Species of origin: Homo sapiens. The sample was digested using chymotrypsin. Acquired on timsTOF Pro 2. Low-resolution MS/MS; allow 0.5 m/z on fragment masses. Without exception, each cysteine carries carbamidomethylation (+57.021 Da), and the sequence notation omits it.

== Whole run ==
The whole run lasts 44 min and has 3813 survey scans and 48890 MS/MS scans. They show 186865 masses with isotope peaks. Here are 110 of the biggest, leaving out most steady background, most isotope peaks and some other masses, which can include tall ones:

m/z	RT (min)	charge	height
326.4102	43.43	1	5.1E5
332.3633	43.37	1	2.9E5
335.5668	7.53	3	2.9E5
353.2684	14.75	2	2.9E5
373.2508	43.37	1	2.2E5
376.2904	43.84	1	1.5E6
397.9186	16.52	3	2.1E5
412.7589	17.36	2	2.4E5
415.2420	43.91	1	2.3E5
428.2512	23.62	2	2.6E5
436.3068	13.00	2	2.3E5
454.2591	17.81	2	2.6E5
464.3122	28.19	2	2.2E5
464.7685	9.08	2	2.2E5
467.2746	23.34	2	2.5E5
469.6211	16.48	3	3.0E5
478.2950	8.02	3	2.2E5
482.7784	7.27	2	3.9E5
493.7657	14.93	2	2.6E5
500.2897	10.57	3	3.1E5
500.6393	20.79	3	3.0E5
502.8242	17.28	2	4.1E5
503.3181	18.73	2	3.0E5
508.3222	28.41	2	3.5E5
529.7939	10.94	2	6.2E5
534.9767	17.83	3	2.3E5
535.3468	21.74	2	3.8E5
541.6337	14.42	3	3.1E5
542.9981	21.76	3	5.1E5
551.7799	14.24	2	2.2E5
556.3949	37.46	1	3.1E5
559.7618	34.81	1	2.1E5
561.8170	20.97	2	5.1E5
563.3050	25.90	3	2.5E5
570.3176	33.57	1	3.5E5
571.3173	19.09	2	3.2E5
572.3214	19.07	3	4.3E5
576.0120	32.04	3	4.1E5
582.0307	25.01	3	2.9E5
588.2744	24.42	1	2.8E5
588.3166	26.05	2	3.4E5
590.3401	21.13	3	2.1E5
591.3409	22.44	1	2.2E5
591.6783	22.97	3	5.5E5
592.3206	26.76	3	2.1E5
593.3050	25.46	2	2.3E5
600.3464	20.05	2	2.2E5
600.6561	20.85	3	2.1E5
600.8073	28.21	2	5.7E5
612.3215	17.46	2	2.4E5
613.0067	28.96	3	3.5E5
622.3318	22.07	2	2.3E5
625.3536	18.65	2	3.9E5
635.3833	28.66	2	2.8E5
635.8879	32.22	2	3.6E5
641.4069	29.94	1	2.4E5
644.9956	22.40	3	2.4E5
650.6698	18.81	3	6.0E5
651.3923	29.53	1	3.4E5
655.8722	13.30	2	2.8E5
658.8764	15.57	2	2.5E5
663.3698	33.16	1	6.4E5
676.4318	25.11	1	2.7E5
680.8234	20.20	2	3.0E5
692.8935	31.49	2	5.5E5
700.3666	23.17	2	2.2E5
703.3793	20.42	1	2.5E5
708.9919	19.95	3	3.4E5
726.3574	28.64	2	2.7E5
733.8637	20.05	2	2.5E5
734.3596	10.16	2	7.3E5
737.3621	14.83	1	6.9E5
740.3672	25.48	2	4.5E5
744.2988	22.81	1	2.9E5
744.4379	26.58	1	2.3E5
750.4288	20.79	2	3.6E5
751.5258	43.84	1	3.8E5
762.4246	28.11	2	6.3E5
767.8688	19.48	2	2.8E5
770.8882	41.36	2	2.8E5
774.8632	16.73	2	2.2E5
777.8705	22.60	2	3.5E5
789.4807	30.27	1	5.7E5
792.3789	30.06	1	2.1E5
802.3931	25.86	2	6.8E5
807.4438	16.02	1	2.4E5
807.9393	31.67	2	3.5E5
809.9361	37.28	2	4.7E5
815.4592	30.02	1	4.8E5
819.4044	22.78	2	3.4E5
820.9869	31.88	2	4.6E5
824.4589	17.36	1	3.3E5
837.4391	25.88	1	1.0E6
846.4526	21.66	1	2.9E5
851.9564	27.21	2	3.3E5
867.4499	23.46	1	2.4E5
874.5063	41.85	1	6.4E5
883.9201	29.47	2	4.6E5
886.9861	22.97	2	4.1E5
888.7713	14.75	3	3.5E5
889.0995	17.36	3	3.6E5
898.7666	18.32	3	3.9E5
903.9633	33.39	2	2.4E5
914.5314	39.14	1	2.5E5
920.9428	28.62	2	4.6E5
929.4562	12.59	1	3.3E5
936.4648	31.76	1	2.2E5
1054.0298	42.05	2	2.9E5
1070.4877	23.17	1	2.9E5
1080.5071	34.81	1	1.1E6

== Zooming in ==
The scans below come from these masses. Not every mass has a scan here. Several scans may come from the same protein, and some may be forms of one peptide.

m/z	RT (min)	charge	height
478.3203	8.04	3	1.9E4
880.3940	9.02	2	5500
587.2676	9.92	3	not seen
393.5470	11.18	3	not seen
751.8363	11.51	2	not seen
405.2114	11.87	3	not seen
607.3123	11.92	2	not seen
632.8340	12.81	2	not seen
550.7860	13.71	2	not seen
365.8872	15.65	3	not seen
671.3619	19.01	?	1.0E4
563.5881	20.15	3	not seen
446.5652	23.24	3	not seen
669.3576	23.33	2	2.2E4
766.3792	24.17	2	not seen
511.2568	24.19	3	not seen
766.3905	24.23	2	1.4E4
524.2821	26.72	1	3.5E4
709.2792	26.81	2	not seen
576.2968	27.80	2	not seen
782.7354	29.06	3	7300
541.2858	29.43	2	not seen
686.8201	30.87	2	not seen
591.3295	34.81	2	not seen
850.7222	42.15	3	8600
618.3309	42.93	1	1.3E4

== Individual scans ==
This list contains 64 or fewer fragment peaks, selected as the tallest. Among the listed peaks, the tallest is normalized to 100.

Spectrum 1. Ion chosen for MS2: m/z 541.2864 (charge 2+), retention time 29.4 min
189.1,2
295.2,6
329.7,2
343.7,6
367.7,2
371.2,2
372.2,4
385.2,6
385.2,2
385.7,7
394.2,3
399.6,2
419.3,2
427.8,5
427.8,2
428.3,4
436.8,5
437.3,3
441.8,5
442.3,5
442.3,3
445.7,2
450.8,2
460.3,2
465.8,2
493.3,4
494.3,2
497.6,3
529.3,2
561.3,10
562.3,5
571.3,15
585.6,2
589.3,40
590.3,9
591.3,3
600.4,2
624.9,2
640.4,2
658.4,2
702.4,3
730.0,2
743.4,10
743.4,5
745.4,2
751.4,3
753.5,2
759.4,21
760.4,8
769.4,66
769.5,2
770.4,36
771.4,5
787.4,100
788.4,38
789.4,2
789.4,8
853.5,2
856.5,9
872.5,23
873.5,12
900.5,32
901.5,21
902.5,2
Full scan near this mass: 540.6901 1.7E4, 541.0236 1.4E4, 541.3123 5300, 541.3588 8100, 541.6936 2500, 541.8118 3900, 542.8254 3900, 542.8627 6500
Ranking:
1) EVRGFPTIY, 99%
Source protein: Protein disulfide-isomerase A3 (PDIA3, P30101)
Assigned peaks:
y2 295.2
b3 385.2
b4 442.3
y4 493.3
y4 13C 494.3
a5 561.3
b5-H2O 571.3
b5 589.3
b5 13C 590.3
a6 658.4
a7 759.4
b7-H2O 769.4
b7 787.4
b7 13C 788.4
a8 872.5
b8 900.5
b8 13C 901.5

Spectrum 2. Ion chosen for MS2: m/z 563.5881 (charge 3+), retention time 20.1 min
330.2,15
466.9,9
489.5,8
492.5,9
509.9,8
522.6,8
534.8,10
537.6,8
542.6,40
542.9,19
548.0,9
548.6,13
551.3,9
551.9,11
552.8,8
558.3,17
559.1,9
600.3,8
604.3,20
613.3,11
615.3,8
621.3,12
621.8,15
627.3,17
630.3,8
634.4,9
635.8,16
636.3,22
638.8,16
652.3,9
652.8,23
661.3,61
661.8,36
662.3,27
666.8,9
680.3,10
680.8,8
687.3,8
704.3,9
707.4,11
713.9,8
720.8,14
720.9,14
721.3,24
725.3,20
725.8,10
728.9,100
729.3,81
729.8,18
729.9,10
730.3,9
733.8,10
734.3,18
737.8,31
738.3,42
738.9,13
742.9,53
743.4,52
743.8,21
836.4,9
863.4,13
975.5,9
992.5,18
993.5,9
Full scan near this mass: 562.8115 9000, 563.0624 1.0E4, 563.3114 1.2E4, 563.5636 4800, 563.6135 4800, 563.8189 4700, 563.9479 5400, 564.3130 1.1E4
Ranking:
1) DVDYEKNAKGSNYW, 90%
Source protein: Protein disulfide-isomerase A3 (PDIA3, P30101)
Assigned peaks:
b3 330.2
b11++ or b5-H2O 604.3
b12++ 661.3
y11++ 680.3
y12++ 737.8
b13++ 742.9

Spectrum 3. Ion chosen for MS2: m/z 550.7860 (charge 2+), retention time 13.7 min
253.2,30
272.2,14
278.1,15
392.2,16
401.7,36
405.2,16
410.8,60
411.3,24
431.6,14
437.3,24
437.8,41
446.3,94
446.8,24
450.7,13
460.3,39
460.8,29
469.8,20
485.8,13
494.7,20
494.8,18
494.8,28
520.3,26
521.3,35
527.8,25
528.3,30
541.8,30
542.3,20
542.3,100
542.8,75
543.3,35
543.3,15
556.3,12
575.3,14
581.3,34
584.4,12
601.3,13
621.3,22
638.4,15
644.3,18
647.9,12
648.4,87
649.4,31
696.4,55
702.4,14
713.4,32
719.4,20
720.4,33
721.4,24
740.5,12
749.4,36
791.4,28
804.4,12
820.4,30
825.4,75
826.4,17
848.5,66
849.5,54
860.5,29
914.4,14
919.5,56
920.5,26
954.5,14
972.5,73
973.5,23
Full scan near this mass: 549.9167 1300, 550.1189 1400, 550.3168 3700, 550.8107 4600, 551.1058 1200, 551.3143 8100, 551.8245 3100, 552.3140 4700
Ranking:
1) KFEDKTVAY, 99%
Source protein: Protein disulfide-isomerase A3 (PDIA3, P30101)
Assigned peaks:
y2 253.2
b3 405.2
b8++ 460.3
b4 520.3
prec-H2O++ 541.8
y5 581.3
b5 648.4
b5 13C 649.4
y6 696.4
b6 749.4
y7 825.4
y7 13C 826.4
b7 848.5
b8 919.5
b8 13C 920.5
y8-H2O 954.5
y8 972.5
y8 13C 973.5

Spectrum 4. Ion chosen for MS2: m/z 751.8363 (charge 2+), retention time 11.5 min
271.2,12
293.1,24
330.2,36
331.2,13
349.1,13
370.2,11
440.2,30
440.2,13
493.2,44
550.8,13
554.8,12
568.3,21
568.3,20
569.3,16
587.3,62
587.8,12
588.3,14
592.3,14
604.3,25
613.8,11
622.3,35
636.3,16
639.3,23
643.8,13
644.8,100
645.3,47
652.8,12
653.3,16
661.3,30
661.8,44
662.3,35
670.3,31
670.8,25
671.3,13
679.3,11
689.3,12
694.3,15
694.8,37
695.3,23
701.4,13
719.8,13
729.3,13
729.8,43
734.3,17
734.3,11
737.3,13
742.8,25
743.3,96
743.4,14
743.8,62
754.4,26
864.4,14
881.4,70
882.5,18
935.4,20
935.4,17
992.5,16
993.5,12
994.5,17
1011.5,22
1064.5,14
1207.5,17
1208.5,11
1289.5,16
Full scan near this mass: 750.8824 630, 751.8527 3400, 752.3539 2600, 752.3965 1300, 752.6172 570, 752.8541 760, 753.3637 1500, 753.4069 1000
Against scan 2, the neutral mass is about 186.08 Da lighter. The peaks in common include that scan's b3. Moved by the same mass, divided by the ion's charge: that scan's y11++ to 587.3 (y10++ here), y12++ to 644.8 (y11++ here).
Ranking:
1) DVDYEKNAKGSNY, 99%
Source protein: Protein disulfide-isomerase A3 (PDIA3, P30101)
Assigned peaks:
b3 330.2
y4 440.2
b4 493.2
y5 568.3
y10++ 587.3
b5-H2O or b11++ 604.3
b5 622.3
y6 639.3
y11++ 644.8
y12++ 694.3
prec-H2O++ 742.8
b7 864.4
y8 881.4
y8 13C 882.5
b8 935.4
y9-H2O 992.5
b11 1207.5
b11 13C 1208.5

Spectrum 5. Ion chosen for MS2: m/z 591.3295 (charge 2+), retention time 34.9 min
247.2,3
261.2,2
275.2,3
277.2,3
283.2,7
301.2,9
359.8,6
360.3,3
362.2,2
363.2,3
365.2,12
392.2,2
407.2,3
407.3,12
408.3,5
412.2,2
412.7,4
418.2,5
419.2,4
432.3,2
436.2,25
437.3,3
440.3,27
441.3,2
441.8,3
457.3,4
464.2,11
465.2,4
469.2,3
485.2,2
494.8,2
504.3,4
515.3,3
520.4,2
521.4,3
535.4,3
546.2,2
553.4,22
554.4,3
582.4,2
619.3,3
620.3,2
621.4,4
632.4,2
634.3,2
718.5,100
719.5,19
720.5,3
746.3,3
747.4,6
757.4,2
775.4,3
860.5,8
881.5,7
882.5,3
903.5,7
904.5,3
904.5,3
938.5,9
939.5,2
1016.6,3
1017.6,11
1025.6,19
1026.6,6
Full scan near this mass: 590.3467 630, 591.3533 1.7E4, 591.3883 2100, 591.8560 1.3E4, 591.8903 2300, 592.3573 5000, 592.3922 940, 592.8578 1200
Ranking:
1) GVSGYPTLKIF, 99%
Source protein: Protein disulfide-isomerase A3 (PDIA3, P30101)
Assigned peaks:
y2-H2O 261.2
b4-H2O 283.2
b4 301.2
y3 407.3
y3 13C 408.3
a5 436.2
b5 464.2
b5 13C 465.2
y4 520.4
y5 621.4
a7 634.3
y6 718.5
y6 13C 719.5
a8 747.4
b8-H2O 757.4
b8 775.4
y7 881.5
y7 13C 882.5
b9 903.5
b9 13C 904.5
y8 938.5
y8 13C 939.5
b10 1016.6
y9 1025.6
y9 13C 1026.6

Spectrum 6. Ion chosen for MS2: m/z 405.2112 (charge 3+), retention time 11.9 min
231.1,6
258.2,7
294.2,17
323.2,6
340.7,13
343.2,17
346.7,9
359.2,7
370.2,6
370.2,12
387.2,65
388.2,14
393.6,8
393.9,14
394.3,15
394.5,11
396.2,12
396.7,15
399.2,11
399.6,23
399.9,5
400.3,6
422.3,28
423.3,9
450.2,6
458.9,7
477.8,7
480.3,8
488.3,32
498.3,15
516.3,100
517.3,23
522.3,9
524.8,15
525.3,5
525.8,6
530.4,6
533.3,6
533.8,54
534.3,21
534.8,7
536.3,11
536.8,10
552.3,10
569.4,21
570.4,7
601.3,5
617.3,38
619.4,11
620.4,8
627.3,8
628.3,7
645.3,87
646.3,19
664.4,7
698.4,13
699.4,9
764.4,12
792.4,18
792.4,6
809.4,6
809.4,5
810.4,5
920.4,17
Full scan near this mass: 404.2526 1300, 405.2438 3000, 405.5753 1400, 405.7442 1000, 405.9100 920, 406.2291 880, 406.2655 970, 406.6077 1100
Ranking:
1) RTEEEFKKF, 99%
Source protein: Protein disulfide-isomerase A3 (PDIA3, P30101)
Assigned peaks:
b2 258.2
y2 294.2
b5++ 323.2
a3 359.2
b3-NH3 370.2
b3 387.2
b3 13C 388.2
b6++ 396.7
prec-H2O+++ 399.6
y3 422.3
y3 13C 423.3
b4-H2O 498.3
b4 516.3
b4 13C 517.3
b8++ 524.8
y4-NH3 552.3
y4 569.4
y4 13C 570.4
b5-H2O 627.3
b5 645.3
b5 13C 646.3
y5 698.4
b6 792.4
y6-H2O 809.4
b7 920.4

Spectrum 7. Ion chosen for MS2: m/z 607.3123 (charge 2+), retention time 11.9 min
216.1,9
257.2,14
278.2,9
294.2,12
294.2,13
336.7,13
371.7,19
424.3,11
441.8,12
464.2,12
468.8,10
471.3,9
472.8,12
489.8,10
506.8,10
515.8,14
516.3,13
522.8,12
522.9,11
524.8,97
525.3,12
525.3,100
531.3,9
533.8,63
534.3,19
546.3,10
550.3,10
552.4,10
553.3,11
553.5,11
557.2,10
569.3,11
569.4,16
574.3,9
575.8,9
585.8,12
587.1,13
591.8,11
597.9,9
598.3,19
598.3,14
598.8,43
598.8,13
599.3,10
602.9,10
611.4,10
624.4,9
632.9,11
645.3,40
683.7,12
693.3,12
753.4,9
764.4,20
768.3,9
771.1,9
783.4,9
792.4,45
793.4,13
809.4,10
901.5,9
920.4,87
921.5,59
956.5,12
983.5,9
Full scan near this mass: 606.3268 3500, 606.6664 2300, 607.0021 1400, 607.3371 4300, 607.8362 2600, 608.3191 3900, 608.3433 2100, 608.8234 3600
The same neutral mass as scan 6, in a different charge state and at about the same time. Shared peaks include scan 6's b4, b5, b6, b7, b8++, y2 and y4.
Ranking:
1) RTEEEFKKF, 99%
Source protein: Protein disulfide-isomerase A3 (PDIA3, P30101)
Assigned peaks:
y2 294.2
b4 516.3
b8++ 524.8
y4 569.4
prec-H2O++ 598.3
b5 645.3
b6 792.4
b6 13C 793.4
y6-H2O 809.4
b7 920.4
b7 13C 921.5
y7 956.5

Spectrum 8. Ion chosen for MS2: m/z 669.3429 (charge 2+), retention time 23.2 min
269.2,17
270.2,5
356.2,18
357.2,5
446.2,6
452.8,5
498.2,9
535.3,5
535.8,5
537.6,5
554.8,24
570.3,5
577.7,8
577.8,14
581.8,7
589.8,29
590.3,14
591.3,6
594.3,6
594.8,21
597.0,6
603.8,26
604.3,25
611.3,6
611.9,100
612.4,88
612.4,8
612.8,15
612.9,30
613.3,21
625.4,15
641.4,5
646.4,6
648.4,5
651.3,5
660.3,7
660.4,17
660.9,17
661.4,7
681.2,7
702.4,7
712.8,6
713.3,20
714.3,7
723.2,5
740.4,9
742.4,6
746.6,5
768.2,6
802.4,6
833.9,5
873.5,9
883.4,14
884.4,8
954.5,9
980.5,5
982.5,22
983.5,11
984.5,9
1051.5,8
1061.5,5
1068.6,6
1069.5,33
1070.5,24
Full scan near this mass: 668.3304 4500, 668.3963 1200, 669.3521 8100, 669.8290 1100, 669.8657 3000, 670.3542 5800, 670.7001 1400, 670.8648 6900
Ranking:
1) DGPRTADGIVSHL, 99%
Source protein: Protein disulfide-isomerase A3 (PDIA3, P30101)
Assigned peaks:
y2 269.2
y3 356.2
y3 13C 357.2
a6 570.3
b12++ 603.8
y12++ 611.9
y6 625.4
prec-H2O++ 660.4
b7 713.3
b7 13C 714.3
y7 740.4
a8 742.4
b9 883.4
b9 13C 884.4
a10 954.5
b10 982.5
b10 13C 983.5
y10 1068.6
b11 1069.5
b11 13C 1070.5

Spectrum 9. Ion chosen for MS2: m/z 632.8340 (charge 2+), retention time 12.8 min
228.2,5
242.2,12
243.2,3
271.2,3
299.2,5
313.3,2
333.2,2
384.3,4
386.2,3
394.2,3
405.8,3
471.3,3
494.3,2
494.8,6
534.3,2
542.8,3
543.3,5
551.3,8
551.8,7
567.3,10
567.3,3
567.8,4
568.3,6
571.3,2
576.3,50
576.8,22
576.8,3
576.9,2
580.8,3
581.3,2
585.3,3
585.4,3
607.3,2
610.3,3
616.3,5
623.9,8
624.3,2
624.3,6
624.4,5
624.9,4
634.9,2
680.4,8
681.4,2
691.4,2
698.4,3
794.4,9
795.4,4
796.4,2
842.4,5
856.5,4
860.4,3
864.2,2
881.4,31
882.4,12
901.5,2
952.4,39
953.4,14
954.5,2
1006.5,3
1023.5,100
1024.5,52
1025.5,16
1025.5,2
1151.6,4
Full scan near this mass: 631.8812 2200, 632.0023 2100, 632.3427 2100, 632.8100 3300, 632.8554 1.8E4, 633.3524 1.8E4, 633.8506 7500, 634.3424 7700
Ranking:
1) LKAASNLRDNY, 99%
Source protein: Protein disulfide-isomerase A3 (PDIA3, P30101)
Assigned peaks:
b2 242.2
b3 313.3
b4 384.3
y3-NH3 394.2
b5 471.3
y4 567.3
y10++ 576.3
b6 585.4
prec-H2O++ 623.9
b7 698.4
y6 794.4
y6 13C 795.4
y7 881.4
y7 13C 882.4
y8 952.4
y8 13C 953.4
y9-NH3 1006.5
y9 1023.5
y9 13C 1024.5
y10 1151.6

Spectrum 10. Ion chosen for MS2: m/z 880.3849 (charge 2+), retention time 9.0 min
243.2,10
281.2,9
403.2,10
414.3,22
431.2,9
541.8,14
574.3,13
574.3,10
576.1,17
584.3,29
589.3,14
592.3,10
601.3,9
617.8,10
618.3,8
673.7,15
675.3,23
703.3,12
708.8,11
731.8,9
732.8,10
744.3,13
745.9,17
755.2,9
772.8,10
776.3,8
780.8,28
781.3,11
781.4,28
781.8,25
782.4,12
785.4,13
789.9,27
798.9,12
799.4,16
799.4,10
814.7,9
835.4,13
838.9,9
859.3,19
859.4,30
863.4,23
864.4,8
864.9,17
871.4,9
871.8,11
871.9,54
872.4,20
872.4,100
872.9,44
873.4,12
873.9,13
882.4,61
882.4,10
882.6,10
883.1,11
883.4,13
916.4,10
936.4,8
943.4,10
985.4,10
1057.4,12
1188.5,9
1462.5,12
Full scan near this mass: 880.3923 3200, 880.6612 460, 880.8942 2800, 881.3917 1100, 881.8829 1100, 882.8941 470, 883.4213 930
Ranking:
1) AKVDCTANTNTCNKY, 99%
Source protein: Protein disulfide-isomerase A3 (PDIA3, P30101)
Assigned peaks:
b3-H2O 281.2
b4 414.3
b5 574.3
y4 584.3
b6 675.3
y13++ or b14-H2O++ 780.8
y6 799.4
prec-H2O++ 871.4
y7-H2O 882.4
b9-H2O 943.4
b10-H2O 1057.4

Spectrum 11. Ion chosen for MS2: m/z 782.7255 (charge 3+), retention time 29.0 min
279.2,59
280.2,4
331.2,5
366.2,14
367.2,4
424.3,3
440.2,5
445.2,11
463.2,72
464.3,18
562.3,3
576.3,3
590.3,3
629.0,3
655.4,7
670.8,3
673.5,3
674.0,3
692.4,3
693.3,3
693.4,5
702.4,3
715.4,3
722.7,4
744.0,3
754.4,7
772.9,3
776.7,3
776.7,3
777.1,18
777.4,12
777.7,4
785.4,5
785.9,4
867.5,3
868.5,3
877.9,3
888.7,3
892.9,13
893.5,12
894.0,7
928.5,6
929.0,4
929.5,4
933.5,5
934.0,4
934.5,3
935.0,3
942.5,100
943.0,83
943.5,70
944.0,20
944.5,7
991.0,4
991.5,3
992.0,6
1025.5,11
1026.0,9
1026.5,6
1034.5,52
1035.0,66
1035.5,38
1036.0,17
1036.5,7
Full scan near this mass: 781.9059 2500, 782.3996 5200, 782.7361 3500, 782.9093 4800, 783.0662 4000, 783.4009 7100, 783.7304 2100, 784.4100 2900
Ranking:
1) SKDPNIVIAKMDATANDVPSPY, 90%
Source protein: Protein disulfide-isomerase A3 (PDIA3, P30101)
Assigned peaks:
y2 279.2
b3 331.2
y3 366.2
y3 13C 367.2
y4-H2O 445.2
y4 463.2
y4 13C 464.3
y5 562.3
b6 655.4
b13++ 692.4
b7 754.4
prec-H2O+++ 777.1
b8 867.5
b17++ 892.9
b18++ 942.5
b19++ 991.0
b20-H2O++ 1025.5
y10 1034.5
b20++ 1035.0

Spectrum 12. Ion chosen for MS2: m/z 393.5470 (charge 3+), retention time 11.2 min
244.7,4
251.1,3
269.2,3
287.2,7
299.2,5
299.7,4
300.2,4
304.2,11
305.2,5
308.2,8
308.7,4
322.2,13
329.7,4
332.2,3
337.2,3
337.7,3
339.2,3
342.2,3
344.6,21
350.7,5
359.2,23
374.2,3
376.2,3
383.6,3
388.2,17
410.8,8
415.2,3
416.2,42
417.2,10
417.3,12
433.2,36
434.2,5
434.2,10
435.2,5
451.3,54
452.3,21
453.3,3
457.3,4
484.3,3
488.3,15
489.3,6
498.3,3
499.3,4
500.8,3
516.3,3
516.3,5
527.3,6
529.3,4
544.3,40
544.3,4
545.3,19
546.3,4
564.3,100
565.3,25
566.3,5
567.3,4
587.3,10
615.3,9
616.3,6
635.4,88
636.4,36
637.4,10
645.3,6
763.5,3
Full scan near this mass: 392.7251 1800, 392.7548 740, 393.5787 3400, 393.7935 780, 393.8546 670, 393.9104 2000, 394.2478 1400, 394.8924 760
Ranking:
1) SRDGKALERF, 99%
Source protein: Protein disulfide-isomerase A3 (PDIA3, P30101)
Assigned peaks:
y2-H2O 304.2
b6++ 308.2
y2 322.2
b3-NH3 342.2
b3 359.2
y7++ 410.8
b4 416.2
b4 13C 417.2
y3-H2O 433.2
y3 451.3
y3 13C 452.3
b5 544.3
y4 564.3
y4 13C 565.3
b6 615.3
y5 635.4
y5 13C 636.4
y6 763.5

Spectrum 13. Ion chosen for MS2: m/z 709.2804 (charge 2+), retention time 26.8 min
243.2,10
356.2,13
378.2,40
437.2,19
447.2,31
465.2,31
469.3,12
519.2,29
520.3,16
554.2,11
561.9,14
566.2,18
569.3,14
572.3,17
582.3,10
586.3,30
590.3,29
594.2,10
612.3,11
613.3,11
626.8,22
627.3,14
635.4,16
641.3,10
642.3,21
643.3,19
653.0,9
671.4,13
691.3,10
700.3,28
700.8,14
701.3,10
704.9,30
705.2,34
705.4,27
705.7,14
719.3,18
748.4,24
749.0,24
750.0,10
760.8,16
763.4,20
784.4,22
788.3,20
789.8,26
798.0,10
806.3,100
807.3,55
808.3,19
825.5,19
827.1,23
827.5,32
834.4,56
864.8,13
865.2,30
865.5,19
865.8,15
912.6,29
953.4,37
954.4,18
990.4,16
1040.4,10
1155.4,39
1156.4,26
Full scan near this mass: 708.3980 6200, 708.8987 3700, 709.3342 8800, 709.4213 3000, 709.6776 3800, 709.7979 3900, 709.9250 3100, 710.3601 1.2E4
Ranking:
1) FDDSFSEAHSEF, 99%
Source protein: Protein disulfide-isomerase A3 (PDIA3, P30101)
Assigned peaks:
b3 378.2
a4 437.2
b4-H2O 447.2
b4 465.2
y4 519.2
y5-H2O 572.3
y5 590.3
b5-H2O 594.2
b5 612.3
prec-H2O++ 700.3
y6 719.3
y7-H2O 788.3
y7 806.3
y7 13C 807.3
y8 953.4
y8 13C 954.4
y9 1040.4
y10 1155.4
y10 13C 1156.4

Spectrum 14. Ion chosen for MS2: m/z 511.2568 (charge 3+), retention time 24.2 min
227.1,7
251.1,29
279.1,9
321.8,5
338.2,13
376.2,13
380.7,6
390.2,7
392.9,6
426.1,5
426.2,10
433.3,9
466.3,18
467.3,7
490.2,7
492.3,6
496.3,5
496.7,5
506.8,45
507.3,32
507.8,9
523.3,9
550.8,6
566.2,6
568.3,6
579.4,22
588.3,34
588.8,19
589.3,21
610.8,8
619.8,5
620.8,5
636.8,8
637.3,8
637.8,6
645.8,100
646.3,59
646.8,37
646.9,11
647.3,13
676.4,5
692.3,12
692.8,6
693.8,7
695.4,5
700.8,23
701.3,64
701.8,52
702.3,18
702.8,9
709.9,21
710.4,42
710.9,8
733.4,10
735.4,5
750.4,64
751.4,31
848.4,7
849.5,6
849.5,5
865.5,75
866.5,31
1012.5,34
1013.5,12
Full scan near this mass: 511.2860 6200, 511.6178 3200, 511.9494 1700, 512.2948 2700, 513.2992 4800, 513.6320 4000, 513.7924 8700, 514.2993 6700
Ranking:
1) LQDYFDGNLKRY, 99%
Source protein: Protein disulfide-isomerase A3 (PDIA3, P30101)
Assigned peaks:
y6+++ 251.1
y2 338.2
y7++ 433.3
y3 466.3
y3 13C 467.3
a4 492.3
y8++ 506.8
y4 579.4
y9++ 588.3
y10-H2O++ 636.8
y10++ 645.8
y11-H2O++ 700.8
y11++ 709.9
y6-NH3 733.4
y6 750.4
y6 13C 751.4
y7-NH3 848.4
y7 865.5
y7 13C 866.5
y8 1012.5
y8 13C 1013.5

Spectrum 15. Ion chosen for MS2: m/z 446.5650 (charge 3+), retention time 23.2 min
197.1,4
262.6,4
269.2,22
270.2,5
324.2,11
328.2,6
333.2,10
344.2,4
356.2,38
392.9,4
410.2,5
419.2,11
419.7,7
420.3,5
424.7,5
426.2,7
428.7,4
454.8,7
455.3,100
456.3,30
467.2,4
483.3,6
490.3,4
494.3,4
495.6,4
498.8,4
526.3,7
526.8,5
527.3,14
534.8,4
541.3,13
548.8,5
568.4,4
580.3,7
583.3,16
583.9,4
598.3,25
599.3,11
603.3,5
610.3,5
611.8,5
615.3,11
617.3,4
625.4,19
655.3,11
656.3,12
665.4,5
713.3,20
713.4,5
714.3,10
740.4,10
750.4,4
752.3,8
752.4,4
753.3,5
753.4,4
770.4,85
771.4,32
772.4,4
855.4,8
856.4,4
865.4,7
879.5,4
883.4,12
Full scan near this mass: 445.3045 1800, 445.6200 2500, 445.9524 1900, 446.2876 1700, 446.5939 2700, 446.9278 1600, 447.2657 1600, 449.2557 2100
The same neutral mass as scan 8, in a different charge state and at about the same time. The peaks in common include scan 8's b7, b9, y2, y3, y6, y7 and y12++.
Ranking:
1) DGPRTADGIVSHL, 99%
Source protein: Protein disulfide-isomerase A3 (PDIA3, P30101)
Assigned peaks:
y2 269.2
y3 356.2
b4 426.2
y4 455.3
y4 13C 456.3
b5 527.3
y10++ 534.8
y5 568.4
b6-H2O 580.3
y11++ 583.3
b6 598.3
b6 13C 599.3
y12++ 611.8
y6 625.4
b7 713.3
y7 740.4
b8-H2O 752.3
b8 770.4
b8 13C 771.4
b9-H2O 865.4
b9 883.4

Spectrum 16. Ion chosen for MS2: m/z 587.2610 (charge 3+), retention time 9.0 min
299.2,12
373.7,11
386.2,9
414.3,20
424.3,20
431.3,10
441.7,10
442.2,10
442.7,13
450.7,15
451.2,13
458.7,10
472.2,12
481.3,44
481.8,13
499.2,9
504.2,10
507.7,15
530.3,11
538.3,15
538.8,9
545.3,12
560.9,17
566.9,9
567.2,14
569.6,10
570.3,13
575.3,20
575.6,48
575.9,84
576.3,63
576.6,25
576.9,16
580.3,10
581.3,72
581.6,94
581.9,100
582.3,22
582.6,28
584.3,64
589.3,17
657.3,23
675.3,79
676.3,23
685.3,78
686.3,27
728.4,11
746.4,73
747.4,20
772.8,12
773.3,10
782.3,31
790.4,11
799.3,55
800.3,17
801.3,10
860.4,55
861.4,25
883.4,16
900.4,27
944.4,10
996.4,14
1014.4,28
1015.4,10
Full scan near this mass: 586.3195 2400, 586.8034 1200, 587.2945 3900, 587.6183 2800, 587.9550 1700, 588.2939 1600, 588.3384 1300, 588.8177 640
Same neutral mass as scan 10, at another charge and at about the same time. Recurring here: scan 10's b4, b6, y4 and y6.
Ranking:
1) AKVDCTANTNTCNKY, 99%
Source protein: Protein disulfide-isomerase A3 (PDIA3, P30101)
Assigned peaks:
b3 299.2
b7++ 373.7
b4 414.3
y3 424.3
y7++ 450.7
b9++ 481.3
y8++ 507.7
b10++ 538.3
y4-NH3 567.2
prec-H2O+++ 581.6
y4 584.3
b6-H2O 657.3
b6 675.3
b6 13C 676.3
y5 685.3
y5 13C 686.3
b7-H2O 728.4
b7 746.4
b7 13C 747.4
y6-NH3 782.3
y6 799.3
y6 13C 800.3
b8 860.4
b8 13C 861.4
y7 900.4
y8 1014.4
y8 13C 1015.4

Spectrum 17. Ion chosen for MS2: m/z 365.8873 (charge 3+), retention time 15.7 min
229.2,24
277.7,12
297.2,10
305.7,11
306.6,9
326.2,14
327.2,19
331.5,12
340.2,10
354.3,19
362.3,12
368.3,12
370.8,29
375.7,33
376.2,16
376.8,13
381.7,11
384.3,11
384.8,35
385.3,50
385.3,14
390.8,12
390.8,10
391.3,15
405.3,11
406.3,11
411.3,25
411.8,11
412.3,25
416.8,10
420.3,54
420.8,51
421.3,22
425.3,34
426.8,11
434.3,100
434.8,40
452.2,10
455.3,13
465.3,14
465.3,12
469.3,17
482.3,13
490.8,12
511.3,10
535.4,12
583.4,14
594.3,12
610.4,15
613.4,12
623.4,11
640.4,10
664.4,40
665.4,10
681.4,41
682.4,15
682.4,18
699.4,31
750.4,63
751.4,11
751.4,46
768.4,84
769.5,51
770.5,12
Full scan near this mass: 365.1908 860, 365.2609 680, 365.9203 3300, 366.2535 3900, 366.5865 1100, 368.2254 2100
Ranking:
1) KKQAGPASVPL, 95%
Source protein: Protein disulfide-isomerase A3 (PDIA3, P30101)
Assigned peaks:
b6++ 305.7
b3-NH3 368.3
b8++ 384.8
b3 385.3
b9++ 434.3
y6 583.4
b6 610.4
y7 640.4
b7 681.4
b7 13C 682.4
b8 768.4
b8 13C 769.5

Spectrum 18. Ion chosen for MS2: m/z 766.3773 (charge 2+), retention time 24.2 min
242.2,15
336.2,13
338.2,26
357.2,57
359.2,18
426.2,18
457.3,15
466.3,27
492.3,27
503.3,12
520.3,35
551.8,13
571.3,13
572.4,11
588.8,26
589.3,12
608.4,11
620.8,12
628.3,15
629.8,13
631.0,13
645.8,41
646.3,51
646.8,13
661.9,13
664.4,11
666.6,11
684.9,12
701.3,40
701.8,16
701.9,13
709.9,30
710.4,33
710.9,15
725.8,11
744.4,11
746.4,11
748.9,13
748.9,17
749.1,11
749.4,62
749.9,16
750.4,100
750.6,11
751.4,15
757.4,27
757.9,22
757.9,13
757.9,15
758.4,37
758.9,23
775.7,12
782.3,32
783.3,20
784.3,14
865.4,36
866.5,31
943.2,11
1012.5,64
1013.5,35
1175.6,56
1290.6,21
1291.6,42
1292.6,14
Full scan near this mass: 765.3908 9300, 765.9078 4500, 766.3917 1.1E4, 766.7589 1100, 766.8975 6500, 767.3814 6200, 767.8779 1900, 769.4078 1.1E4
Same neutral mass as scan 14, at another charge and at about the same time. The peaks in common include scan 14's y2, y3, y6, y7, y8, y10++ and y11++.
Ranking:
1) LQDYFDGNLKRY, 99%
Source protein: Protein disulfide-isomerase A3 (PDIA3, P30101)
Assigned peaks:
b2 242.2
y2 338.2
b3 357.2
y3 466.3
a4 492.3
b4-NH3 503.3
b4 520.3
y10++ 645.8
y11++ 709.9
y6 750.4
prec-H2O++ 757.4
b6 782.3
b6 13C 783.3
y7 865.4
y8 1012.5
y8 13C 1013.5
y9 1175.6
y10 1290.6

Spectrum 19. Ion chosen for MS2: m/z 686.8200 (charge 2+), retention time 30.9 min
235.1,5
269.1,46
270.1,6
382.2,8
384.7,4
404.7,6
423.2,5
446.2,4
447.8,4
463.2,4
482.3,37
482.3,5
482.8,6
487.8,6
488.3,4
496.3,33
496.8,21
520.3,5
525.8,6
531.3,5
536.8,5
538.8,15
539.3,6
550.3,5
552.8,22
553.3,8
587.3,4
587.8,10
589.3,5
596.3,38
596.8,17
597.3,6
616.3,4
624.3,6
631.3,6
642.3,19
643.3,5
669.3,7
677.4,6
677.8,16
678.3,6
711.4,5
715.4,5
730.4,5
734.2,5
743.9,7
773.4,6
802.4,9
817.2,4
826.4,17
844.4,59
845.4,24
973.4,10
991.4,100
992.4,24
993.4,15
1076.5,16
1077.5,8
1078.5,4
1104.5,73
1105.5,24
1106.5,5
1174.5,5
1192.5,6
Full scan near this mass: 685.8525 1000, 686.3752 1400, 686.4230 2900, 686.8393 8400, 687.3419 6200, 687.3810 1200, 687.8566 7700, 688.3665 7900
Ranking:
1) EGGRELSDFISY, 95%
Source protein: Protein disulfide-isomerase A3 (PDIA3, P30101)
Assigned peaks:
y2 269.1
b9++ 496.3
b10++ 552.8
b11++ 596.3
b6-H2O 624.3
b6 642.3
b6 13C 643.3
prec-H2O++ 677.8
b7-H2O 711.4
b8-H2O or y7-H2O 826.4
y7 844.4
y7 13C 845.4
y8 973.4
b9 991.4
b9 13C 992.4
a10 1076.5
b10 1104.5
b10 13C 1105.5
b11-NH3 1174.5

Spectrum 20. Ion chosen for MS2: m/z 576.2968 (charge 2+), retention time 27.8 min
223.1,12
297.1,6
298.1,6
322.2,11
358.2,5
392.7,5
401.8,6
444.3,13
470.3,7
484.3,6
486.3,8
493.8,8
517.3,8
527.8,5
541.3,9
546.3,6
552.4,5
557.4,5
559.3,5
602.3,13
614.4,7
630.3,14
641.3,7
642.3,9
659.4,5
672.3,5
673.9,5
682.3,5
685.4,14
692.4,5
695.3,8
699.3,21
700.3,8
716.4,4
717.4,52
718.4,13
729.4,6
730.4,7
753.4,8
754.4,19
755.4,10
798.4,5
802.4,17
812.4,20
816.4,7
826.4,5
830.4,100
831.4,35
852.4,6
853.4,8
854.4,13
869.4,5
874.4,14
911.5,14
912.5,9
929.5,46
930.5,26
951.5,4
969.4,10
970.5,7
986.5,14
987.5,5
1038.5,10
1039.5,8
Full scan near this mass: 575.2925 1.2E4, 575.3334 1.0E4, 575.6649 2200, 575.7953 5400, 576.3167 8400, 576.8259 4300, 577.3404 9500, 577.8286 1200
Ranking:
1) ISDKDASIVGF, 99%
Source protein: Protein disulfide-isomerase A3 (PDIA3, P30101)
Assigned peaks:
y2 223.1
b3-H2O 298.1
y3 322.2
b4 444.3
b5-H2O 541.3
b5 559.3
a6 602.3
b6 630.3
b7-H2O 699.3
b7 717.4
b7 13C 718.4
a8 802.4
b8-H2O 812.4
b8 830.4
b8 13C 831.4
b9-H2O 911.5
b9 929.5
b9 13C 930.5
y9 951.5
b10-NH3 969.4
b10-NH3 13C 970.5
b10 986.5
b10 13C 987.5
y10 1038.5
y10 13C 1039.5

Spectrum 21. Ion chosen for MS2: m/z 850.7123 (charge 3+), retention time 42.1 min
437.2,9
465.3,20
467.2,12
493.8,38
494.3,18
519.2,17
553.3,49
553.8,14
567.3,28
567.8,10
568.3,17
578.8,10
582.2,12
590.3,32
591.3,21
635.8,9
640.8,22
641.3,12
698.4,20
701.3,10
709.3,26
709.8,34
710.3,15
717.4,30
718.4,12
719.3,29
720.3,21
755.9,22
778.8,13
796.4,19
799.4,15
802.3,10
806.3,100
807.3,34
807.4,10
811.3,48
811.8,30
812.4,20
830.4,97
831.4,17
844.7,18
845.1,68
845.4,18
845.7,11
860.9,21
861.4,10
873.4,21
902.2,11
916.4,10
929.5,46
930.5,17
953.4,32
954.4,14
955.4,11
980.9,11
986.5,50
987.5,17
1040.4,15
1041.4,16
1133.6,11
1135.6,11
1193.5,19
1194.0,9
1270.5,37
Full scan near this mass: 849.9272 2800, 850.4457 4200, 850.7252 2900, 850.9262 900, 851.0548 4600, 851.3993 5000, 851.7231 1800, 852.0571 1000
Relative to scan 13, the neutral mass is about 1132.57 Da heavier. Recurring here: scan 13's y4, y5, y6, y7, y8 and y9.
Ranking:
1) ISDKDASIVGFFDDSFSEAHSEF, 99%
Source protein: Protein disulfide-isomerase A3 (PDIA3, P30101)
Assigned peaks:
b9++ 465.3
b10++ 493.8
y4 519.2
b11++ 567.3
y5 590.3
y11++ 635.8
b12++ 640.8
b13++ 698.4
y6-H2O 701.3
y12++ 709.3
b7 717.4
b7 13C 718.4
y6 719.3
b14++ 755.9
b15++ 799.4
y7 806.3
y7 13C 807.3
y14++ 811.3
b8 830.4
b8 13C 831.4
prec-H2O+++ 845.1
y15++ 860.9
b17++ 916.4
b9 929.5
b9 13C 930.5
y8 953.4
y8 13C 954.4
b18++ 980.9
b10 986.5
b10 13C 987.5
y9 1040.4
b11 1133.6
b22++ 1193.5
y11 1270.5

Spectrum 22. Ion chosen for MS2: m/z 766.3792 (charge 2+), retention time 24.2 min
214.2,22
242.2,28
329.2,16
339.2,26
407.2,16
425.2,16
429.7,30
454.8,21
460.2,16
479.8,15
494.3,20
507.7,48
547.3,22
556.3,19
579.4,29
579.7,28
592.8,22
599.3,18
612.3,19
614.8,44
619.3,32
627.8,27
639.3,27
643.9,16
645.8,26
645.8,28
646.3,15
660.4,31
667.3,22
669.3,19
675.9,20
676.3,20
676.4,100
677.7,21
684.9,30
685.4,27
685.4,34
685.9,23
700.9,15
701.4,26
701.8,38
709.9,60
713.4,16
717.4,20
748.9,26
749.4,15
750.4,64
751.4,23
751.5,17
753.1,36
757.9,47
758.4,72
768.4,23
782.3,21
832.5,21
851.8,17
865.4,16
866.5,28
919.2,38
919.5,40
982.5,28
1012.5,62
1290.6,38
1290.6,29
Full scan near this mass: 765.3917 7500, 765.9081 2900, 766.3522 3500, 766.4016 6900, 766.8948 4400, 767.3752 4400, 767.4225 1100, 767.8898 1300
Same precursor as scan 18 and at about the same time. Shared peaks include scan 18's b2, b6, y6, y7, y8, y10, y10++ and y11++.
Ranking:
1) LQDYFDGNLKRY, 99%
Source protein: Protein disulfide-isomerase A3 (PDIA3, P30101)
Assigned peaks:
a2 214.2
b2 242.2
a3 329.2
b3-H2O 339.2
y4 579.4
a5 639.3
y10++ 645.8
b5 667.3
b11++ 675.9
y5-NH3 676.3
y11++ 709.9
y6 750.4
y6 13C 751.4
b6 782.3
y7 865.4
y8 1012.5
y10 1290.6

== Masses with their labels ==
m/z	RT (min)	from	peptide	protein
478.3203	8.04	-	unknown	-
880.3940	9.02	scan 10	AKVDCTANTNTCNKY	PDIA3
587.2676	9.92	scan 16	AKVDCTANTNTCNKY	PDIA3
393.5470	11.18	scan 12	SRDGKALERF	PDIA3
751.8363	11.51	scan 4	DVDYEKNAKGSNY	PDIA3
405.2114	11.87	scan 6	RTEEEFKKF	PDIA3
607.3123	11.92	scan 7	RTEEEFKKF	PDIA3
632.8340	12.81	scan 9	LKAASNLRDNY	PDIA3
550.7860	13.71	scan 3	KFEDKTVAY	PDIA3
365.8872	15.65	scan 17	KKQAGPASVPL	PDIA3
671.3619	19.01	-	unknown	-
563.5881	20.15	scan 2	DVDYEKNAKGSNYW	PDIA3
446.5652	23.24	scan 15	DGPRTADGIVSHL	PDIA3
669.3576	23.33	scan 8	DGPRTADGIVSHL	PDIA3
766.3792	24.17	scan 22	LQDYFDGNLKRY	PDIA3
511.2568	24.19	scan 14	LQDYFDGNLKRY	PDIA3
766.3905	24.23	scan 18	LQDYFDGNLKRY	PDIA3
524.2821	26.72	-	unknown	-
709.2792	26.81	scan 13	FDDSFSEAHSEF	PDIA3
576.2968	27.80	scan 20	ISDKDASIVGF	PDIA3
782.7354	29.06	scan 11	SKDPNIVIAKMDATANDVPSPY	PDIA3
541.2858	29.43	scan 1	EVRGFPTIY	PDIA3
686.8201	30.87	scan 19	EGGRELSDFISY	PDIA3
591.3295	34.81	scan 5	GVSGYPTLKIF	PDIA3
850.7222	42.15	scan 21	ISDKDASIVGFFDDSFSEAHSEF	PDIA3
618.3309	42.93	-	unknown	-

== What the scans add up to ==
- Scans 1, 2, 3, 4, 5, 6, 7, 8, 9, 10, 11, 12, 13, 14, 15, 16, 17, 18, 19, 20, 21 and 22: 17 peptides of Protein disulfide-isomerase A3 (PDIA3, P30101). These scans cover residues 81-106, 116-182, 214-222, 266-279, 343-364, 424-454 and 468-479 of its 505 residues.